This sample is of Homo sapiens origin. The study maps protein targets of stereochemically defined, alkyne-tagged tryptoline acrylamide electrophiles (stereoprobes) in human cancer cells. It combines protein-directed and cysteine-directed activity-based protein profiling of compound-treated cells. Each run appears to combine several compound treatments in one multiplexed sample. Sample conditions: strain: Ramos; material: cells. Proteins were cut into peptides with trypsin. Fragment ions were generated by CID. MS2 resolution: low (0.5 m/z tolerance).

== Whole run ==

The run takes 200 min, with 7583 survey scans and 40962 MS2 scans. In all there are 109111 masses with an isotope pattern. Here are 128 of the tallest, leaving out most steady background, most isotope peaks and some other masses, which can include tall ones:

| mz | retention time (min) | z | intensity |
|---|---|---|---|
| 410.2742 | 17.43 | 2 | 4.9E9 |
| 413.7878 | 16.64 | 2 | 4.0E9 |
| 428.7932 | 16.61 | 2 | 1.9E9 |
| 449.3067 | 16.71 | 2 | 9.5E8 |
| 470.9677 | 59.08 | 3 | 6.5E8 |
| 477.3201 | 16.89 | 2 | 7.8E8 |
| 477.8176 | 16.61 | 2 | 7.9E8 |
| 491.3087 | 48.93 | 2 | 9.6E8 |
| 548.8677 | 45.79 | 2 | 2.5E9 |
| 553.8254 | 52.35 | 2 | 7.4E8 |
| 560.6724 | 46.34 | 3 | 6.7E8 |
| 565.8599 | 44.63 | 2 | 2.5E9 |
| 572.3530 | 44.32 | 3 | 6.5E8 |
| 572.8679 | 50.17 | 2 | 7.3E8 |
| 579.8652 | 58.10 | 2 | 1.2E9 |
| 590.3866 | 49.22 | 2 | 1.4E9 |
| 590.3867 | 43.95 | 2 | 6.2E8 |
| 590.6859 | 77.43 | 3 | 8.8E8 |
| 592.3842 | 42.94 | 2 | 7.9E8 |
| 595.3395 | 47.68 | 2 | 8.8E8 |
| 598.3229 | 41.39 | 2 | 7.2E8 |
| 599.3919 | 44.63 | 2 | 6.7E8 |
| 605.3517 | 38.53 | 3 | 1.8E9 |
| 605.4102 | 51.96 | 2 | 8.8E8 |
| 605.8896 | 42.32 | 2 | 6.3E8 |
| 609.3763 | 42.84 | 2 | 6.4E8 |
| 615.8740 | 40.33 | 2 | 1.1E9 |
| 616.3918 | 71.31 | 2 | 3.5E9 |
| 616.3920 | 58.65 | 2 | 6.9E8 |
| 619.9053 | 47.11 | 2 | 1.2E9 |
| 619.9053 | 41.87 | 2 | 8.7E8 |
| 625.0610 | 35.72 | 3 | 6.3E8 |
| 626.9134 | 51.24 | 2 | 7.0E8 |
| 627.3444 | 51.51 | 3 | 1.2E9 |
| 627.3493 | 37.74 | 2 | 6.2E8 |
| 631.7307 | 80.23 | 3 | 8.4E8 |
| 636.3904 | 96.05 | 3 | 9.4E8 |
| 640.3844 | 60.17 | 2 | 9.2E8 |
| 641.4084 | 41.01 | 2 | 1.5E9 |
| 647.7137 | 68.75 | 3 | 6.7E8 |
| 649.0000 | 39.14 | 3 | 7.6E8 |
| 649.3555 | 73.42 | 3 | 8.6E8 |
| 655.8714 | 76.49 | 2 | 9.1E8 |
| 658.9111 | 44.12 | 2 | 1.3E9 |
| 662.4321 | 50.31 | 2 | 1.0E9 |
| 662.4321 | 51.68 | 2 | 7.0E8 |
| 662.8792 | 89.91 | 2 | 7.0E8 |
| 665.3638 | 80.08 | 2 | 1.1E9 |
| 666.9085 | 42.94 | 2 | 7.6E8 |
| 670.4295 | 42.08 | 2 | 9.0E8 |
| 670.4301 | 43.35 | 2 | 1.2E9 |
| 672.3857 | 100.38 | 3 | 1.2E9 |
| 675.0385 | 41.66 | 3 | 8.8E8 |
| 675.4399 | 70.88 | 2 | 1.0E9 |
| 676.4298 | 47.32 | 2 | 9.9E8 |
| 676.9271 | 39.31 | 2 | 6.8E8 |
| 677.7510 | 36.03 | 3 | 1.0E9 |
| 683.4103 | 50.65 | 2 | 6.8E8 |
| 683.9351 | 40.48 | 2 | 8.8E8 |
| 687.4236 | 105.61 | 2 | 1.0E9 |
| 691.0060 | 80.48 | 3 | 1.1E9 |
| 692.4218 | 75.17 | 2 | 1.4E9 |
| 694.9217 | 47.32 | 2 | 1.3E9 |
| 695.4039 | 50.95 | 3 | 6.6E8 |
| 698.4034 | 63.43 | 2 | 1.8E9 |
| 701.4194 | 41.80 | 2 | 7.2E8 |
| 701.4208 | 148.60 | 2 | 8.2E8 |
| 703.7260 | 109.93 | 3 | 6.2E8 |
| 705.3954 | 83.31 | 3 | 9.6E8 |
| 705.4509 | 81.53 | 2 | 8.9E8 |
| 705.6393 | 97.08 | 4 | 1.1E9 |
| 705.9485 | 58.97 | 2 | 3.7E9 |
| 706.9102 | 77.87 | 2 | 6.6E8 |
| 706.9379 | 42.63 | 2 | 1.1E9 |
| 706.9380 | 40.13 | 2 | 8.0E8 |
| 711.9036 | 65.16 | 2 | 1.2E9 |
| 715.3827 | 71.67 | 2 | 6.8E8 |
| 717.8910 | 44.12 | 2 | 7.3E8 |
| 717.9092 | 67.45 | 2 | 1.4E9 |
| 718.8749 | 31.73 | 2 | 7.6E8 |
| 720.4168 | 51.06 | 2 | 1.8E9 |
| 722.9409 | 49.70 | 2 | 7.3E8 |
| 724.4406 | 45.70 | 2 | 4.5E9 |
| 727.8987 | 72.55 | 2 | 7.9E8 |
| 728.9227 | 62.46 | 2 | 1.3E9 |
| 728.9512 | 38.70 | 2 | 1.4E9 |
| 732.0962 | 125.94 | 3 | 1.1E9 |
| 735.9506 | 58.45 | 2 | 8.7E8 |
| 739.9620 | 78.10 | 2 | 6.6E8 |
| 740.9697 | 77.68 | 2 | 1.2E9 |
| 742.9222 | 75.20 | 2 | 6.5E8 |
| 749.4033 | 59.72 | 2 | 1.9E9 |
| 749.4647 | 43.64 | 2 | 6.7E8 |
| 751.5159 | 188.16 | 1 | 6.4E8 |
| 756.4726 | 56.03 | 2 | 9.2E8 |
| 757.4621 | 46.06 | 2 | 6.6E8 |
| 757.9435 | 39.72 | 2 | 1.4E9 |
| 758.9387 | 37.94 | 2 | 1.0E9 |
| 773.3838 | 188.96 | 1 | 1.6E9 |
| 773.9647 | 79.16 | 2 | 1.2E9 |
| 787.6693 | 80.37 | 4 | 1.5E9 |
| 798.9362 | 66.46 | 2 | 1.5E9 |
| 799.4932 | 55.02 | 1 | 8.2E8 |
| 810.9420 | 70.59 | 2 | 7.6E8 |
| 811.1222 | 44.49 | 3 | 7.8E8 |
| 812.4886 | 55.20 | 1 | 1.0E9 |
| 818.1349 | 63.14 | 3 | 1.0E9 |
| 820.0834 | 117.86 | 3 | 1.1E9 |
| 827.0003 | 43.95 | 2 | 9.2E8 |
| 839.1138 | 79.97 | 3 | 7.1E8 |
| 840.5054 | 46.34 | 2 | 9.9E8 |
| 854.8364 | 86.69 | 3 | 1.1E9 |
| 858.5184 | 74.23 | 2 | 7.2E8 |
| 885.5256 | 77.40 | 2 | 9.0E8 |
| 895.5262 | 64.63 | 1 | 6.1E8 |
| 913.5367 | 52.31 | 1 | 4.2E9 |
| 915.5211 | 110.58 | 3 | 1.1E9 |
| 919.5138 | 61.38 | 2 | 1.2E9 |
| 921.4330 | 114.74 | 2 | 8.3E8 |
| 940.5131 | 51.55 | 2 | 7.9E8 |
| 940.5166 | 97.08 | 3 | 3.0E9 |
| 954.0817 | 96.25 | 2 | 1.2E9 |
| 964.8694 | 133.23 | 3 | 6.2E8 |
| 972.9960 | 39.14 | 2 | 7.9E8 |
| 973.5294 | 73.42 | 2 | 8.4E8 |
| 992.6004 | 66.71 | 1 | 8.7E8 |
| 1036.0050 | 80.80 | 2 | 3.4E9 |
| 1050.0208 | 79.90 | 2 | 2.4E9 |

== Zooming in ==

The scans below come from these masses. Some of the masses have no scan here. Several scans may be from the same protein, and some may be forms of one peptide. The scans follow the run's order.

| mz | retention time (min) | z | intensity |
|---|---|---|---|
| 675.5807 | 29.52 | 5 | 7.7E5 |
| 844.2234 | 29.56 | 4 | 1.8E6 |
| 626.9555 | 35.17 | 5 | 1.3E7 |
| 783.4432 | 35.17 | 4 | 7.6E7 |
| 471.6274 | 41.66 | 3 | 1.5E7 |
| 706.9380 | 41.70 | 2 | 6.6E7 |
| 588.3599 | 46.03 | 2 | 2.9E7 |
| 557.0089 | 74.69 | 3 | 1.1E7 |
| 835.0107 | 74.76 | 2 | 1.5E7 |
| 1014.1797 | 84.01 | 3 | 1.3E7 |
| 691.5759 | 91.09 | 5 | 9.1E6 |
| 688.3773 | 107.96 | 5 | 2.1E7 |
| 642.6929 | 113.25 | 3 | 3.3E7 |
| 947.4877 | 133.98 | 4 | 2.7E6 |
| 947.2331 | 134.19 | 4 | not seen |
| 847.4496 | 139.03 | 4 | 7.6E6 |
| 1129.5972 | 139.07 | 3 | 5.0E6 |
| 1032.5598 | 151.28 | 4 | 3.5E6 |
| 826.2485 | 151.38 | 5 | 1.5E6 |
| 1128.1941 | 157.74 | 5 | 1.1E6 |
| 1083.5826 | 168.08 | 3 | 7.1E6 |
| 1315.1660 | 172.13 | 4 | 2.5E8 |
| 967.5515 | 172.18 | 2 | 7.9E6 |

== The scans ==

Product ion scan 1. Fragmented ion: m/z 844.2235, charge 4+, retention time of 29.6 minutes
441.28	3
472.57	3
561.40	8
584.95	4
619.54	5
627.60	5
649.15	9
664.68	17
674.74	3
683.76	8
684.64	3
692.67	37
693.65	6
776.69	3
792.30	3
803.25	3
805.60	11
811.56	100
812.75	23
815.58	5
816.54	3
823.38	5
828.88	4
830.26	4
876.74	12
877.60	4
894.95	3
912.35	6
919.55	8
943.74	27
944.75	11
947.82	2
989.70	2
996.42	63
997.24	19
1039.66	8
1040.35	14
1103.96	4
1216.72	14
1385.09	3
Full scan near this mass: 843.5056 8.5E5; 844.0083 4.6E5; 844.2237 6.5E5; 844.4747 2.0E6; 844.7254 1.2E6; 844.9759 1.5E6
Leading candidate: DK[TMTpro]APVQPQQSPAAAPGGTDEK[TMTpro]PSGK[TMTpro] 0.99
Labelled peaks:
- 472.57: b6²⁺
- 619.54: b3
- 627.60: y6²⁺
- 649.15: b9²⁺
- 664.68: y15³⁺
- 692.67: y4
- 693.65: y4 isotope
- 776.69: b12²⁺
- 803.25: b13-H2O²⁺
- 805.60: y19-H2O³⁺ or y19-NH3³⁺
- 811.56: y19³⁺
- 815.58: b5
- 816.54: b5 isotope
- 876.74: y12²⁺
- 912.35: y13²⁺
- 919.55: y22³⁺
- 943.74: b6
- 944.75: b6 isotope
- 947.82: y14²⁺
- 996.42: y15²⁺
- 1039.66: y16²⁺
- 1103.96: y17²⁺

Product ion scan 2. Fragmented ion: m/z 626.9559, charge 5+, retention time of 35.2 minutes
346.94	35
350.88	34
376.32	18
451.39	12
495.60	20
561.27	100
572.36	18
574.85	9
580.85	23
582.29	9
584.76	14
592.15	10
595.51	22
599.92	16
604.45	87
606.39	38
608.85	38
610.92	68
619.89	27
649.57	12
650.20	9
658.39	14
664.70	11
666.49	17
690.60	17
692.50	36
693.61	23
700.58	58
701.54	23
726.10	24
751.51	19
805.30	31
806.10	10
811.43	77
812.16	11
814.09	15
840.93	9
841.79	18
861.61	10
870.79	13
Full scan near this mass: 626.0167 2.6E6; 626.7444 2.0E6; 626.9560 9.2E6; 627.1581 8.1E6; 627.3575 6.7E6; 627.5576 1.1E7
Compared with scan 1, this peptide measures about 243.12 Da lighter. Recurring here: scan 1's y4, y15³⁺ and y19³⁺. Shifted by that mass: that scan's b3 to 376.32 (b1 here), b5 to 572.36 (b3 here), b6 to 700.58 (b4 here).
Leading candidate: [TMTpro]-APVQPQQSPAAAPGGTDEK[TMTpro]PSGK[TMTpro] 0.90
Labelled peaks:
- 346.94: y4²⁺
- 376.32: b1
- 451.39: y1
- 561.27: y11³⁺
- 572.36: b3
- 595.51: y3
- 664.70: y15³⁺
- 690.60: b11²⁺
- 692.50: y4
- 700.58: b4
- 701.54: b4 isotope
- 726.10: b12²⁺
- 811.43: y19³⁺
- 840.93: y11²⁺

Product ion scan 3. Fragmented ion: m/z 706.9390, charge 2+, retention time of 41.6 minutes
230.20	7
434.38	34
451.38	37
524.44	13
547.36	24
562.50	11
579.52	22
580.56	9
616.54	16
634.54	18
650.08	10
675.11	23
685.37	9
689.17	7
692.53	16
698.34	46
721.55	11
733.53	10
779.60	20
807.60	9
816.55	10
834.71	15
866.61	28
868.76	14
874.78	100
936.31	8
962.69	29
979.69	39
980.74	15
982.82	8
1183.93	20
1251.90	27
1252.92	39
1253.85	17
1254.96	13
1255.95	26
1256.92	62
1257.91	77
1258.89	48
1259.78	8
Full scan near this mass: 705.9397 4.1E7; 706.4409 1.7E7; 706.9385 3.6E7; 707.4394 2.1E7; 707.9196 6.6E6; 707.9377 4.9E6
Leading candidate: [TMTpro]-ELSSLQK[TMTpro] 0.99
Labelled peaks:
- 434.38: b1
- 451.38: y1
- 547.36: b2
- 562.50: y2-NH3
- 579.52: y2
- 580.56: y2 isotope
- 616.54: b3-H2O
- 634.54: b3
- 692.53: y3
- 698.34: prec-H2O²⁺
- 721.55: b4
- 779.60: y4
- 816.55: b5-H2O
- 834.71: b5
- 866.61: y5
- 962.69: b6
- 979.69: y6
- 980.74: y6 isotope

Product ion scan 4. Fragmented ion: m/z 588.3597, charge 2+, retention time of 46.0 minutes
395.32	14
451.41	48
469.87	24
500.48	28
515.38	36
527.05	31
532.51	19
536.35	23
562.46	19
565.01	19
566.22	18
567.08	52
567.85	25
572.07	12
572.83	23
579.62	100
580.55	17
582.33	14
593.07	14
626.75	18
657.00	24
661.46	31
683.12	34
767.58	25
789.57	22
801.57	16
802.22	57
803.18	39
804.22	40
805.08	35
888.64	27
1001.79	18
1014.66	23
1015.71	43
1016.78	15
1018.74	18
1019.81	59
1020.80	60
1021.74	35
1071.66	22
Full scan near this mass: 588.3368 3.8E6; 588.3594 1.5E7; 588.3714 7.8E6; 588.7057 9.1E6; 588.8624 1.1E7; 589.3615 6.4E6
Leading candidate: [TMTpro]-NLEQVLR 0.95
Labelled peaks:
- 515.38: y4
- 532.51: b2
- 579.62: prec-H2O²⁺
- 661.46: b3
- 789.57: b4
- 888.64: b5
- 1001.79: b6

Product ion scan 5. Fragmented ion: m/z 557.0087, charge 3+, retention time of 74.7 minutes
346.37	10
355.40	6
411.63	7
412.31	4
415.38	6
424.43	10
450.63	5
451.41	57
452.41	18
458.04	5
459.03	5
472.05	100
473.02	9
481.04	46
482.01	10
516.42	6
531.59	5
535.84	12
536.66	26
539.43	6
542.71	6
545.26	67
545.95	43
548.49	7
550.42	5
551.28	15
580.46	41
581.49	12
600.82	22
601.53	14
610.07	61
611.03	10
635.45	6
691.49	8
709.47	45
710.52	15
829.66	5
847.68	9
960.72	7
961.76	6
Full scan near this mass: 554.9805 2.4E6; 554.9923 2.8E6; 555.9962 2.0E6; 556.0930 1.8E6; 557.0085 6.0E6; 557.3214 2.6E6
Leading candidate: [TMTpro]-LLSAGTIEEK[TMTpro] 0.99
Labelled peaks:
- 355.40: y3²⁺
- 415.38: b6-H2O²⁺
- 424.43: b6²⁺
- 451.41: y1
- 452.41: y1 isotope
- 472.05: b7-H2O²⁺
- 481.04: b7²⁺
- 531.59: b2
- 536.66: b8-H2O²⁺
- 545.26: b8²⁺
- 551.28: prec-H2O³⁺
- 580.46: y2
- 581.49: y2 isotope
- 600.82: b9-H2O²⁺
- 610.07: b9²⁺
- 691.49: y3-H2O
- 709.47: y3
- 710.52: y3 isotope
- 829.66: b6-H2O
- 847.68: b6
- 960.72: b7

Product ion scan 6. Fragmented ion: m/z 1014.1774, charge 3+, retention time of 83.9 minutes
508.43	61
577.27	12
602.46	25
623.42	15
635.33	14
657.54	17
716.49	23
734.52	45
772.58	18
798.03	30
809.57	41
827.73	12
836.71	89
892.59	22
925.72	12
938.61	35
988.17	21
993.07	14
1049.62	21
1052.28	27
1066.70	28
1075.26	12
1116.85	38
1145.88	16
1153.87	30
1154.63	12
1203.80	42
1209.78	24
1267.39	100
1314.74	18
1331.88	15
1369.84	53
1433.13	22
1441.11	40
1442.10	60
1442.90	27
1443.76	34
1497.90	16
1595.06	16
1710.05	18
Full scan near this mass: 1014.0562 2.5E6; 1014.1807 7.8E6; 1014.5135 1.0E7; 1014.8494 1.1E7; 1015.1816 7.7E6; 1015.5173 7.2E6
Leading candidate: unknown

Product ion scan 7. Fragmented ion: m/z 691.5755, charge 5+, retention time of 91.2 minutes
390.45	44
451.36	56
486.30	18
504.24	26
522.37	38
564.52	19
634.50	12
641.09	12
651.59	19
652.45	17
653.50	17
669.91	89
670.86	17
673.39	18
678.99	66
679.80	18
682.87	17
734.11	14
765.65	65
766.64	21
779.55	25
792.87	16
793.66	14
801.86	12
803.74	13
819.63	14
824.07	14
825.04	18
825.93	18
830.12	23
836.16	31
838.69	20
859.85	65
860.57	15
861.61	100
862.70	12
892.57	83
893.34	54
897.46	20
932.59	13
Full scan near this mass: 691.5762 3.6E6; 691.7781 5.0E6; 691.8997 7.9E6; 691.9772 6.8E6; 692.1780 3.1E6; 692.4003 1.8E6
Leading candidate: [TMTpro]-IFSIIAEGEM[Oxidation]HEAIK[TMTpro]HEDPC[Carbamidomethyl]AK[TMTpro] 0.90
Labelled peaks:
- 390.45: a1 or y4²⁺
- 451.36: y1
- 522.37: y2
- 634.50: b3-H2O
- 765.65: b4 or b15³⁺
- 779.55: y4
- 836.16: y16³⁺
- 859.85: y17³⁺
- 860.57: b5-H2O
- 892.57: b18³⁺
- 897.46: y18³⁺

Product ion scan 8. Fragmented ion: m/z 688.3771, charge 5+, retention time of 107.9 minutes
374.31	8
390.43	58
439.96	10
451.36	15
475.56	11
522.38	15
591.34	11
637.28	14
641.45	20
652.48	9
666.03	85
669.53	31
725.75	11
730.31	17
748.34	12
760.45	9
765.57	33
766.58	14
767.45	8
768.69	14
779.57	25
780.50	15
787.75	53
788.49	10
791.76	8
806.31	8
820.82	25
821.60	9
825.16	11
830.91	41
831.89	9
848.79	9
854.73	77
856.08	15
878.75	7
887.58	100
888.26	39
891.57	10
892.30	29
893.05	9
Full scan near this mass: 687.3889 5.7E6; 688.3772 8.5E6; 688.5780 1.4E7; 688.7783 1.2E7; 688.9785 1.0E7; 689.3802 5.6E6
Relative to scan 7, this peptide measures about 15.99 Da lighter. Shared peaks include scan 7's y1, y2 and y4. Moved by the same mass, divided by the ion's charge: that scan's b18³⁺ to 887.58.
Leading candidate: [TMTpro]-IFSIIAEGEMHEAIK[TMTpro]HEDPC[Carbamidomethyl]AK[TMTpro] 0.99
Labelled peaks:
- 390.43: a1 or y4²⁺
- 451.36: y1
- 522.38: y2
- 652.48: b3
- 725.75: y13³⁺
- 765.57: b4
- 766.58: b4 isotope
- 768.69: y14³⁺
- 779.57: y4
- 780.50: y4 isotope
- 787.75: y15³⁺
- 878.75: b5
- 887.58: b18³⁺

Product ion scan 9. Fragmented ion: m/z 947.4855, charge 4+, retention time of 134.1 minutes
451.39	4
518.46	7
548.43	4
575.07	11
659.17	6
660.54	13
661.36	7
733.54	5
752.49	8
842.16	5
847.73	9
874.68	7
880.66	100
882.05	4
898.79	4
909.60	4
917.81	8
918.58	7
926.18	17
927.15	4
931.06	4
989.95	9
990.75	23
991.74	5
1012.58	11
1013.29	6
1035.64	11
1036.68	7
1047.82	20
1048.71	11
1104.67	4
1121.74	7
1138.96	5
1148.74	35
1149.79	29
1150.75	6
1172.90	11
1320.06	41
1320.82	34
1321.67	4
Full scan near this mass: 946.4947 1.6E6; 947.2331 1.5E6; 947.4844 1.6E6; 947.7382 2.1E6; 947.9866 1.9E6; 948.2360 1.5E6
Leading candidate: [TMTpro]-SVSSSPWLPQDGFDPSDYAEPMDAVVK[TMTpro]PR isolated at M+1 0.30 or [TMTpro]-SVSSSPWLPQ[Deamidated]DGFDPSDYAEPMDAVVK[TMTpro]PR 0.05
Labelled peaks, taking the likeliest candidate:
- 575.07: b8²⁺
- 659.17: y9²⁺
- 660.54: y15³⁺
- 752.49: b5
- 989.95: y15²⁺
- 1012.58: y24³⁺
- 1035.64: b7
- 1036.68: b7 isotope
- 1047.82: y16²⁺
- 1148.74: b8
- 1320.06: y21²⁺

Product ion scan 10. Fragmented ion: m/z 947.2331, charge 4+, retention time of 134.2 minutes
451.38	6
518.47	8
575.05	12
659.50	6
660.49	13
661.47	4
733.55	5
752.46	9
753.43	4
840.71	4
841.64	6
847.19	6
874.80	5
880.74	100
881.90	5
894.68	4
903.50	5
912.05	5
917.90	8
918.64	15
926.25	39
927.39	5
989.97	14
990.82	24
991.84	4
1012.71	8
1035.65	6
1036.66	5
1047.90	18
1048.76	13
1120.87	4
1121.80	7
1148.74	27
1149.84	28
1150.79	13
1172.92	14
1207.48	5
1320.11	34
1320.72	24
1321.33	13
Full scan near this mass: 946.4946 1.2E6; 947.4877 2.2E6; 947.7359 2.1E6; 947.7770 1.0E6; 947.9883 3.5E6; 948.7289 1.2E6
Leading candidate: [TMTpro]-SVSSSPWLPQDGFDPSDYAEPMDAVVK[TMTpro]PR 0.90
Labelled peaks:
- 518.47: b7²⁺
- 575.05: b8²⁺
- 660.49: y15³⁺
- 752.46: b5
- 753.43: b5 isotope
- 840.71: y12²⁺
- 917.90: y22³⁺
- 989.97: y15²⁺
- 1035.65: b7
- 1047.90: y16²⁺
- 1148.74: b8
- 1149.84: y18²⁺
- 1320.11: y21²⁺

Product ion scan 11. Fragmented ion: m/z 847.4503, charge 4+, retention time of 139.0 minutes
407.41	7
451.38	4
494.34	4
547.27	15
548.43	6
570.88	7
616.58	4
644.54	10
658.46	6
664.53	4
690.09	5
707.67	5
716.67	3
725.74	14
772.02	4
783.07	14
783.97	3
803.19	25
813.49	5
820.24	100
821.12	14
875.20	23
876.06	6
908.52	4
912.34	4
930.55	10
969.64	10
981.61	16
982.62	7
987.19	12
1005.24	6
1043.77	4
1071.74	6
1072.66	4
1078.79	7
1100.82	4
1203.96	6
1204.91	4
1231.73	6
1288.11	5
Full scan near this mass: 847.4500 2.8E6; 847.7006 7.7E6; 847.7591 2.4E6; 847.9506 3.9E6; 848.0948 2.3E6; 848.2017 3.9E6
Leading candidate: [TMTpro]-FLVEDYC[Carbamidomethyl]FADLAPQK[TMTpro]PAPPLDTDR 0.99
Labelled peaks:
- 407.41: y7²⁺
- 547.27: y12³⁺ or b2-H2O
- 664.53: b3
- 707.67: y10²⁺
- 725.74: b9²⁺
- 783.07: b10²⁺
- 813.49: y7
- 820.24: y12²⁺
- 875.20: b12²⁺
- 908.52: b5
- 912.34: y14²⁺
- 969.64: y15²⁺
- 981.61: y9
- 982.62: y9 isotope
- 1005.24: y16²⁺
- 1071.74: b6
- 1072.66: b6 isotope
- 1078.79: y17²⁺
- 1203.96: b15²⁺
- 1231.73: b7

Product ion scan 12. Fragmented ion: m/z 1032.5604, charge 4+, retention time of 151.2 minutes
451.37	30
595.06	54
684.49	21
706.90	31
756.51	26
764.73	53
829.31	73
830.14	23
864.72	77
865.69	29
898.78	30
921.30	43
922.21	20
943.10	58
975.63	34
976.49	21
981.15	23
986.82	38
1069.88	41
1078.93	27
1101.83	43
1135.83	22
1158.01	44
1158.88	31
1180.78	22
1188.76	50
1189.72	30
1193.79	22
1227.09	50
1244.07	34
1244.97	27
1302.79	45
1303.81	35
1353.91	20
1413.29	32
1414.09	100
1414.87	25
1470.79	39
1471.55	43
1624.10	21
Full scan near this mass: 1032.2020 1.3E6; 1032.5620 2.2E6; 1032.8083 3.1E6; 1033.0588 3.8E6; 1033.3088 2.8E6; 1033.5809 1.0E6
Leading candidate: [TMTpro]-AEQQDVNVNPEITALQTMLAEC[Carbamidomethyl]QENLK[TMTpro]K[TMTpro] 0.90
Labelled peaks:
- 451.37: y1
- 684.49: y6²⁺
- 764.73: y7²⁺
- 829.31: y8²⁺
- 864.72: y9²⁺
- 898.78: b14-H2O²⁺
- 921.30: y10²⁺
- 975.63: b6
- 976.49: b6 isotope
- 986.82: y11²⁺
- 1069.88: b17-H2O²⁺
- 1078.93: b17²⁺
- 1158.01: y14²⁺
- 1188.76: b8
- 1189.72: b8 isotope
- 1244.07: y16²⁺
- 1302.79: b9
- 1303.81: b9 isotope
- 1413.29: y19²⁺
- 1470.79: y20²⁺
- 1624.10: b12-H2O

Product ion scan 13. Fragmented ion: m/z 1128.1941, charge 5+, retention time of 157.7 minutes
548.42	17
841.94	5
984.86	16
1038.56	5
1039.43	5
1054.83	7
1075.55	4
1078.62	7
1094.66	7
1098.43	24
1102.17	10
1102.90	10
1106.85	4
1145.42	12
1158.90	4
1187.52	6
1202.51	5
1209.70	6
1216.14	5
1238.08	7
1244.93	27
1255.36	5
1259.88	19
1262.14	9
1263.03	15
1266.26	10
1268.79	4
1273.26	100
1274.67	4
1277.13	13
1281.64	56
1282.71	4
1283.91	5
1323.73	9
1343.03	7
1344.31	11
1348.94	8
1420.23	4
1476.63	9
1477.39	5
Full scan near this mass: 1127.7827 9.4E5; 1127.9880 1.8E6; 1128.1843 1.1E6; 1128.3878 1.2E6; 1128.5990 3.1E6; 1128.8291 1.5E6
Leading candidate: [TMTpro]-C[Carbamidomethyl]ISIEDEMDVAPLNLGM[Oxidation]IAAYYYINYTTIELFSMSLNAK[TMTpro]TK[TMTpro] isolated at M+2 0.35
Labelled peaks:
- 984.86: y3

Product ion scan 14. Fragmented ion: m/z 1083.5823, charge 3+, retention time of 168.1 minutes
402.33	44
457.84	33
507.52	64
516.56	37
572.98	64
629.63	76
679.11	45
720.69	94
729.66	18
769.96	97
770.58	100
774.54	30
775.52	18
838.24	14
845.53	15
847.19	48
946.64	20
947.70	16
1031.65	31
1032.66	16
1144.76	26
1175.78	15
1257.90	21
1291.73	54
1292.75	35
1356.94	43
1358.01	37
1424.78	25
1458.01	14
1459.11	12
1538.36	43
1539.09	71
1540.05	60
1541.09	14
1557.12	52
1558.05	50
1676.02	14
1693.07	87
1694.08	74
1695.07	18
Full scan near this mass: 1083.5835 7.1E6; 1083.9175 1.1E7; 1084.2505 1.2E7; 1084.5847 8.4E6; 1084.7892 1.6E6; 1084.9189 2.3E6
Leading candidate: [TMTpro]-GPEDQTVLLVTVPDFSATQTAC[Carbamidomethyl]LVNLR 0.90
Labelled peaks:
- 402.33: y3
- 516.56: b7²⁺
- 572.98: b8²⁺
- 629.63: b9²⁺
- 729.66: b11²⁺
- 774.54: y6
- 775.52: y6 isotope
- 838.24: y15-H2O²⁺
- 845.53: y7
- 847.19: y15²⁺
- 946.64: y8
- 947.70: y8 isotope
- 1031.65: b7
- 1032.66: b7 isotope
- 1144.76: b8
- 1175.78: y10
- 1257.90: b9
- 1356.94: b10
- 1358.01: b10 isotope
- 1458.01: b11
- 1459.11: b11 isotope
- 1557.12: b12
- 1558.05: b12 isotope
- 1676.02: y15-NH3
- 1693.07: y15
- 1694.08: y15 isotope

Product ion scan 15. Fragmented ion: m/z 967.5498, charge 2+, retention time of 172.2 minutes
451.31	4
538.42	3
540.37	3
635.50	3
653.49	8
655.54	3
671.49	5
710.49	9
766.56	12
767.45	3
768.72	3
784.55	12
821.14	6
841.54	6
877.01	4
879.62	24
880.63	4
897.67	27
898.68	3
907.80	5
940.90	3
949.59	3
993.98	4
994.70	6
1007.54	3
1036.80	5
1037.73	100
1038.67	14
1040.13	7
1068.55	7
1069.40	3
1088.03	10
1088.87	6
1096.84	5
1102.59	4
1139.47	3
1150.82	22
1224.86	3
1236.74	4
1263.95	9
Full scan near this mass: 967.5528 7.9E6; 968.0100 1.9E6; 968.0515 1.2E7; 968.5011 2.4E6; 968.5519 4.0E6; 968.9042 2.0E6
Leading candidate: EDVLTLLLPVMGDSK[TMTpro] 0.99
Labelled peaks:
- 451.31: y1
- 538.42: y2
- 540.37: b5-H2O
- 635.50: y3-H2O
- 653.49: y3 or b6-H2O
- 671.49: b6
- 710.49: y4
- 766.56: b7-H2O
- 767.45: b7-H2O isotope
- 784.55: b7
- 841.54: y5
- 879.62: b8-H2O
- 897.67: b8
- 898.68: b8 isotope
- 994.70: b9
- 1037.73: y7
- 1038.67: y7 isotope
- 1150.82: y8
- 1224.86: b11
- 1263.95: y9 or b12-H2O

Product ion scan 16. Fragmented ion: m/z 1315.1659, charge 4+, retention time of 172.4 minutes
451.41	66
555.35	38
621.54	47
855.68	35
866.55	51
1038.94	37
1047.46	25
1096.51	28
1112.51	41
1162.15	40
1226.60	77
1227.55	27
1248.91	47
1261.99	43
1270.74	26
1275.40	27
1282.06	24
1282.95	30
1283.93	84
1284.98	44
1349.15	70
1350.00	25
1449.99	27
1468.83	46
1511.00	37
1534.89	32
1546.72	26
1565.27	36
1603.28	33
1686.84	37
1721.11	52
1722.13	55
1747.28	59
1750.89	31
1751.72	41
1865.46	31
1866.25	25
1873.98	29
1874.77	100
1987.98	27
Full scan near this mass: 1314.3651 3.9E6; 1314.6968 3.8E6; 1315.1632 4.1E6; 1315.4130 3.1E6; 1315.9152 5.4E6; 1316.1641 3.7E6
Leading candidate: [TMTpro]-TASIK[TMTpro]PEVALLDTQ[Deamidated]DMENMSDDDGWEFVNLGDQQSFGIK[TMTpro] 0.45 or [TMTpro]-TASIK[TMTpro]PEVALLDTQDMEN[Deamidated]MSDDDGWEFVNLGDQQSFGIK[TMTpro] 0.10 or [TMTpro]-TASIK[TMTpro]PEVALLDTQDMENMSDDDGWEFVNLGDQQSFGIK[TMTpro] isolated at M+1 0.10 or [TMTpro]-TASIK[TMTpro]PEVALLDTQDMENMSDDDGWEFVN[Deamidated]LGDQQSFGIK[TMTpro] 0.05
Labelled peaks, taking the likeliest candidate:
- 451.41: y1
- 555.35: b5²⁺
- 621.54: y3
- 855.68: y5
- 866.55: b11²⁺
- 1096.51: b15²⁺
- 1162.15: b16²⁺
- 1226.60: y8
- 1227.55: y8 isotope
- 1283.93: y9
- 1284.98: y9 isotope
- 1349.15: b19²⁺
- 1511.00: y11
- 1565.27: b23²⁺
- 1686.84: b25²⁺
- 1751.72: b26²⁺
- 1865.46: b28-H2O²⁺
- 1874.77: b28²⁺
- 1987.98: b30²⁺

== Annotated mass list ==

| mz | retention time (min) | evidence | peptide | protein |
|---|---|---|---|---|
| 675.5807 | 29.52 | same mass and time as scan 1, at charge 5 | DK[TMTpro]APVQPQQSPAAAPGGTDEK[TMTpro]PSGK[TMTpro] | PSMD2 |
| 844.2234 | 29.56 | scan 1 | DK[TMTpro]APVQPQQSPAAAPGGTDEK[TMTpro]PSGK[TMTpro] | PSMD2 |
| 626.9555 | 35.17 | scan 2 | [TMTpro]-APVQPQQSPAAAPGGTDEK[TMTpro]PSGK[TMTpro] | PSMD2 |
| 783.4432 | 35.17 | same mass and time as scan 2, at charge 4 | [TMTpro]-APVQPQQSPAAAPGGTDEK[TMTpro]PSGK[TMTpro] | PSMD2 |
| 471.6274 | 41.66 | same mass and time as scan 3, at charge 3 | [TMTpro]-ELSSLQK[TMTpro] | CEP44 |
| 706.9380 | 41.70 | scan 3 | [TMTpro]-ELSSLQK[TMTpro] | CEP44 |
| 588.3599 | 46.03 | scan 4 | [TMTpro]-NLEQVLR | CEP44 |
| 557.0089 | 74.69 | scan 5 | [TMTpro]-LLSAGTIEEK[TMTpro] | RAD54L |
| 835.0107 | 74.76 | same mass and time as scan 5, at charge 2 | [TMTpro]-LLSAGTIEEK[TMTpro] | RAD54L |
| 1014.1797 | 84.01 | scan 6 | not assigned | - |
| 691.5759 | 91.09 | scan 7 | [TMTpro]-IFSIIAEGEM[Oxidation]HEAIK[TMTpro]HEDPC[Carbamidomethyl]AK[TMTpro] | IPO5 |
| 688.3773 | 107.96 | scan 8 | [TMTpro]-IFSIIAEGEMHEAIK[TMTpro]HEDPC[Carbamidomethyl]AK[TMTpro] | IPO5 |
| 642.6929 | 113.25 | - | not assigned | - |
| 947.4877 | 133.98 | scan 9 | [TMTpro]-SVSSSPWLPQDGFDPSDYAEPMDAVVK[TMTpro]PR isolated at M+1 (only a guess) | ARHGAP35, if the peptide is right |
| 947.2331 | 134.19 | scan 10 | [TMTpro]-SVSSSPWLPQDGFDPSDYAEPMDAVVK[TMTpro]PR | ARHGAP35 |
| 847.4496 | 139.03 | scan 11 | [TMTpro]-FLVEDYC[Carbamidomethyl]FADLAPQK[TMTpro]PAPPLDTDR | POLD2 |
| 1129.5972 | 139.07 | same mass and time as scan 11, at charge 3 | [TMTpro]-FLVEDYC[Carbamidomethyl]FADLAPQK[TMTpro]PAPPLDTDR | POLD2 |
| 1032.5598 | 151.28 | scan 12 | [TMTpro]-AEQQDVNVNPEITALQTMLAEC[Carbamidomethyl]QENLK[TMTpro]K[TMTpro] | CEP44 |
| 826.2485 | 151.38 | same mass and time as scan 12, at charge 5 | [TMTpro]-AEQQDVNVNPEITALQTMLAEC[Carbamidomethyl]QENLK[TMTpro]K[TMTpro] | CEP44 |
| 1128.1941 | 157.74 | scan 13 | [TMTpro]-C[Carbamidomethyl]ISIEDEMDVAPLNLGM[Oxidation]IAAYYYINYTTIELFSMSLNAK[TMTpro]TK[TMTpro] isolated at M+2 (only a guess) | - |
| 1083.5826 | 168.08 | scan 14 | [TMTpro]-GPEDQTVLLVTVPDFSATQTAC[Carbamidomethyl]LVNLR | POLD2 |
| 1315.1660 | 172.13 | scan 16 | [TMTpro]-TASIK[TMTpro]PEVALLDTQ[Deamidated]DMENMSDDDGWEFVNLGDQQSFGIK[TMTpro] (only a guess) | IPO5, if the peptide is right |
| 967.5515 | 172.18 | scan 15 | EDVLTLLLPVMGDSK[TMTpro] | PSMD2 |

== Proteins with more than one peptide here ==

- Scans 1, 2 and 15: 3 peptides of 26S proteasome non-ATPase regulatory subunit 2 (PSMD2, Q13200). These scans cover residues 7-31 and 495-509 of its 908 residues.
- Scans 3, 4 and 12: 3 peptides of Centrosomal protein of 44 kDa (CEP44, Q9C0F1). These scans cover residues 12-18, 122-128 and 223-250 of its 390 residues.
- Scans 11 and 14: 2 peptides of DNA polymerase delta subunit 2 (POLD2, P49005). These scans cover residues 171-194 and 417-443 of its 469 residues.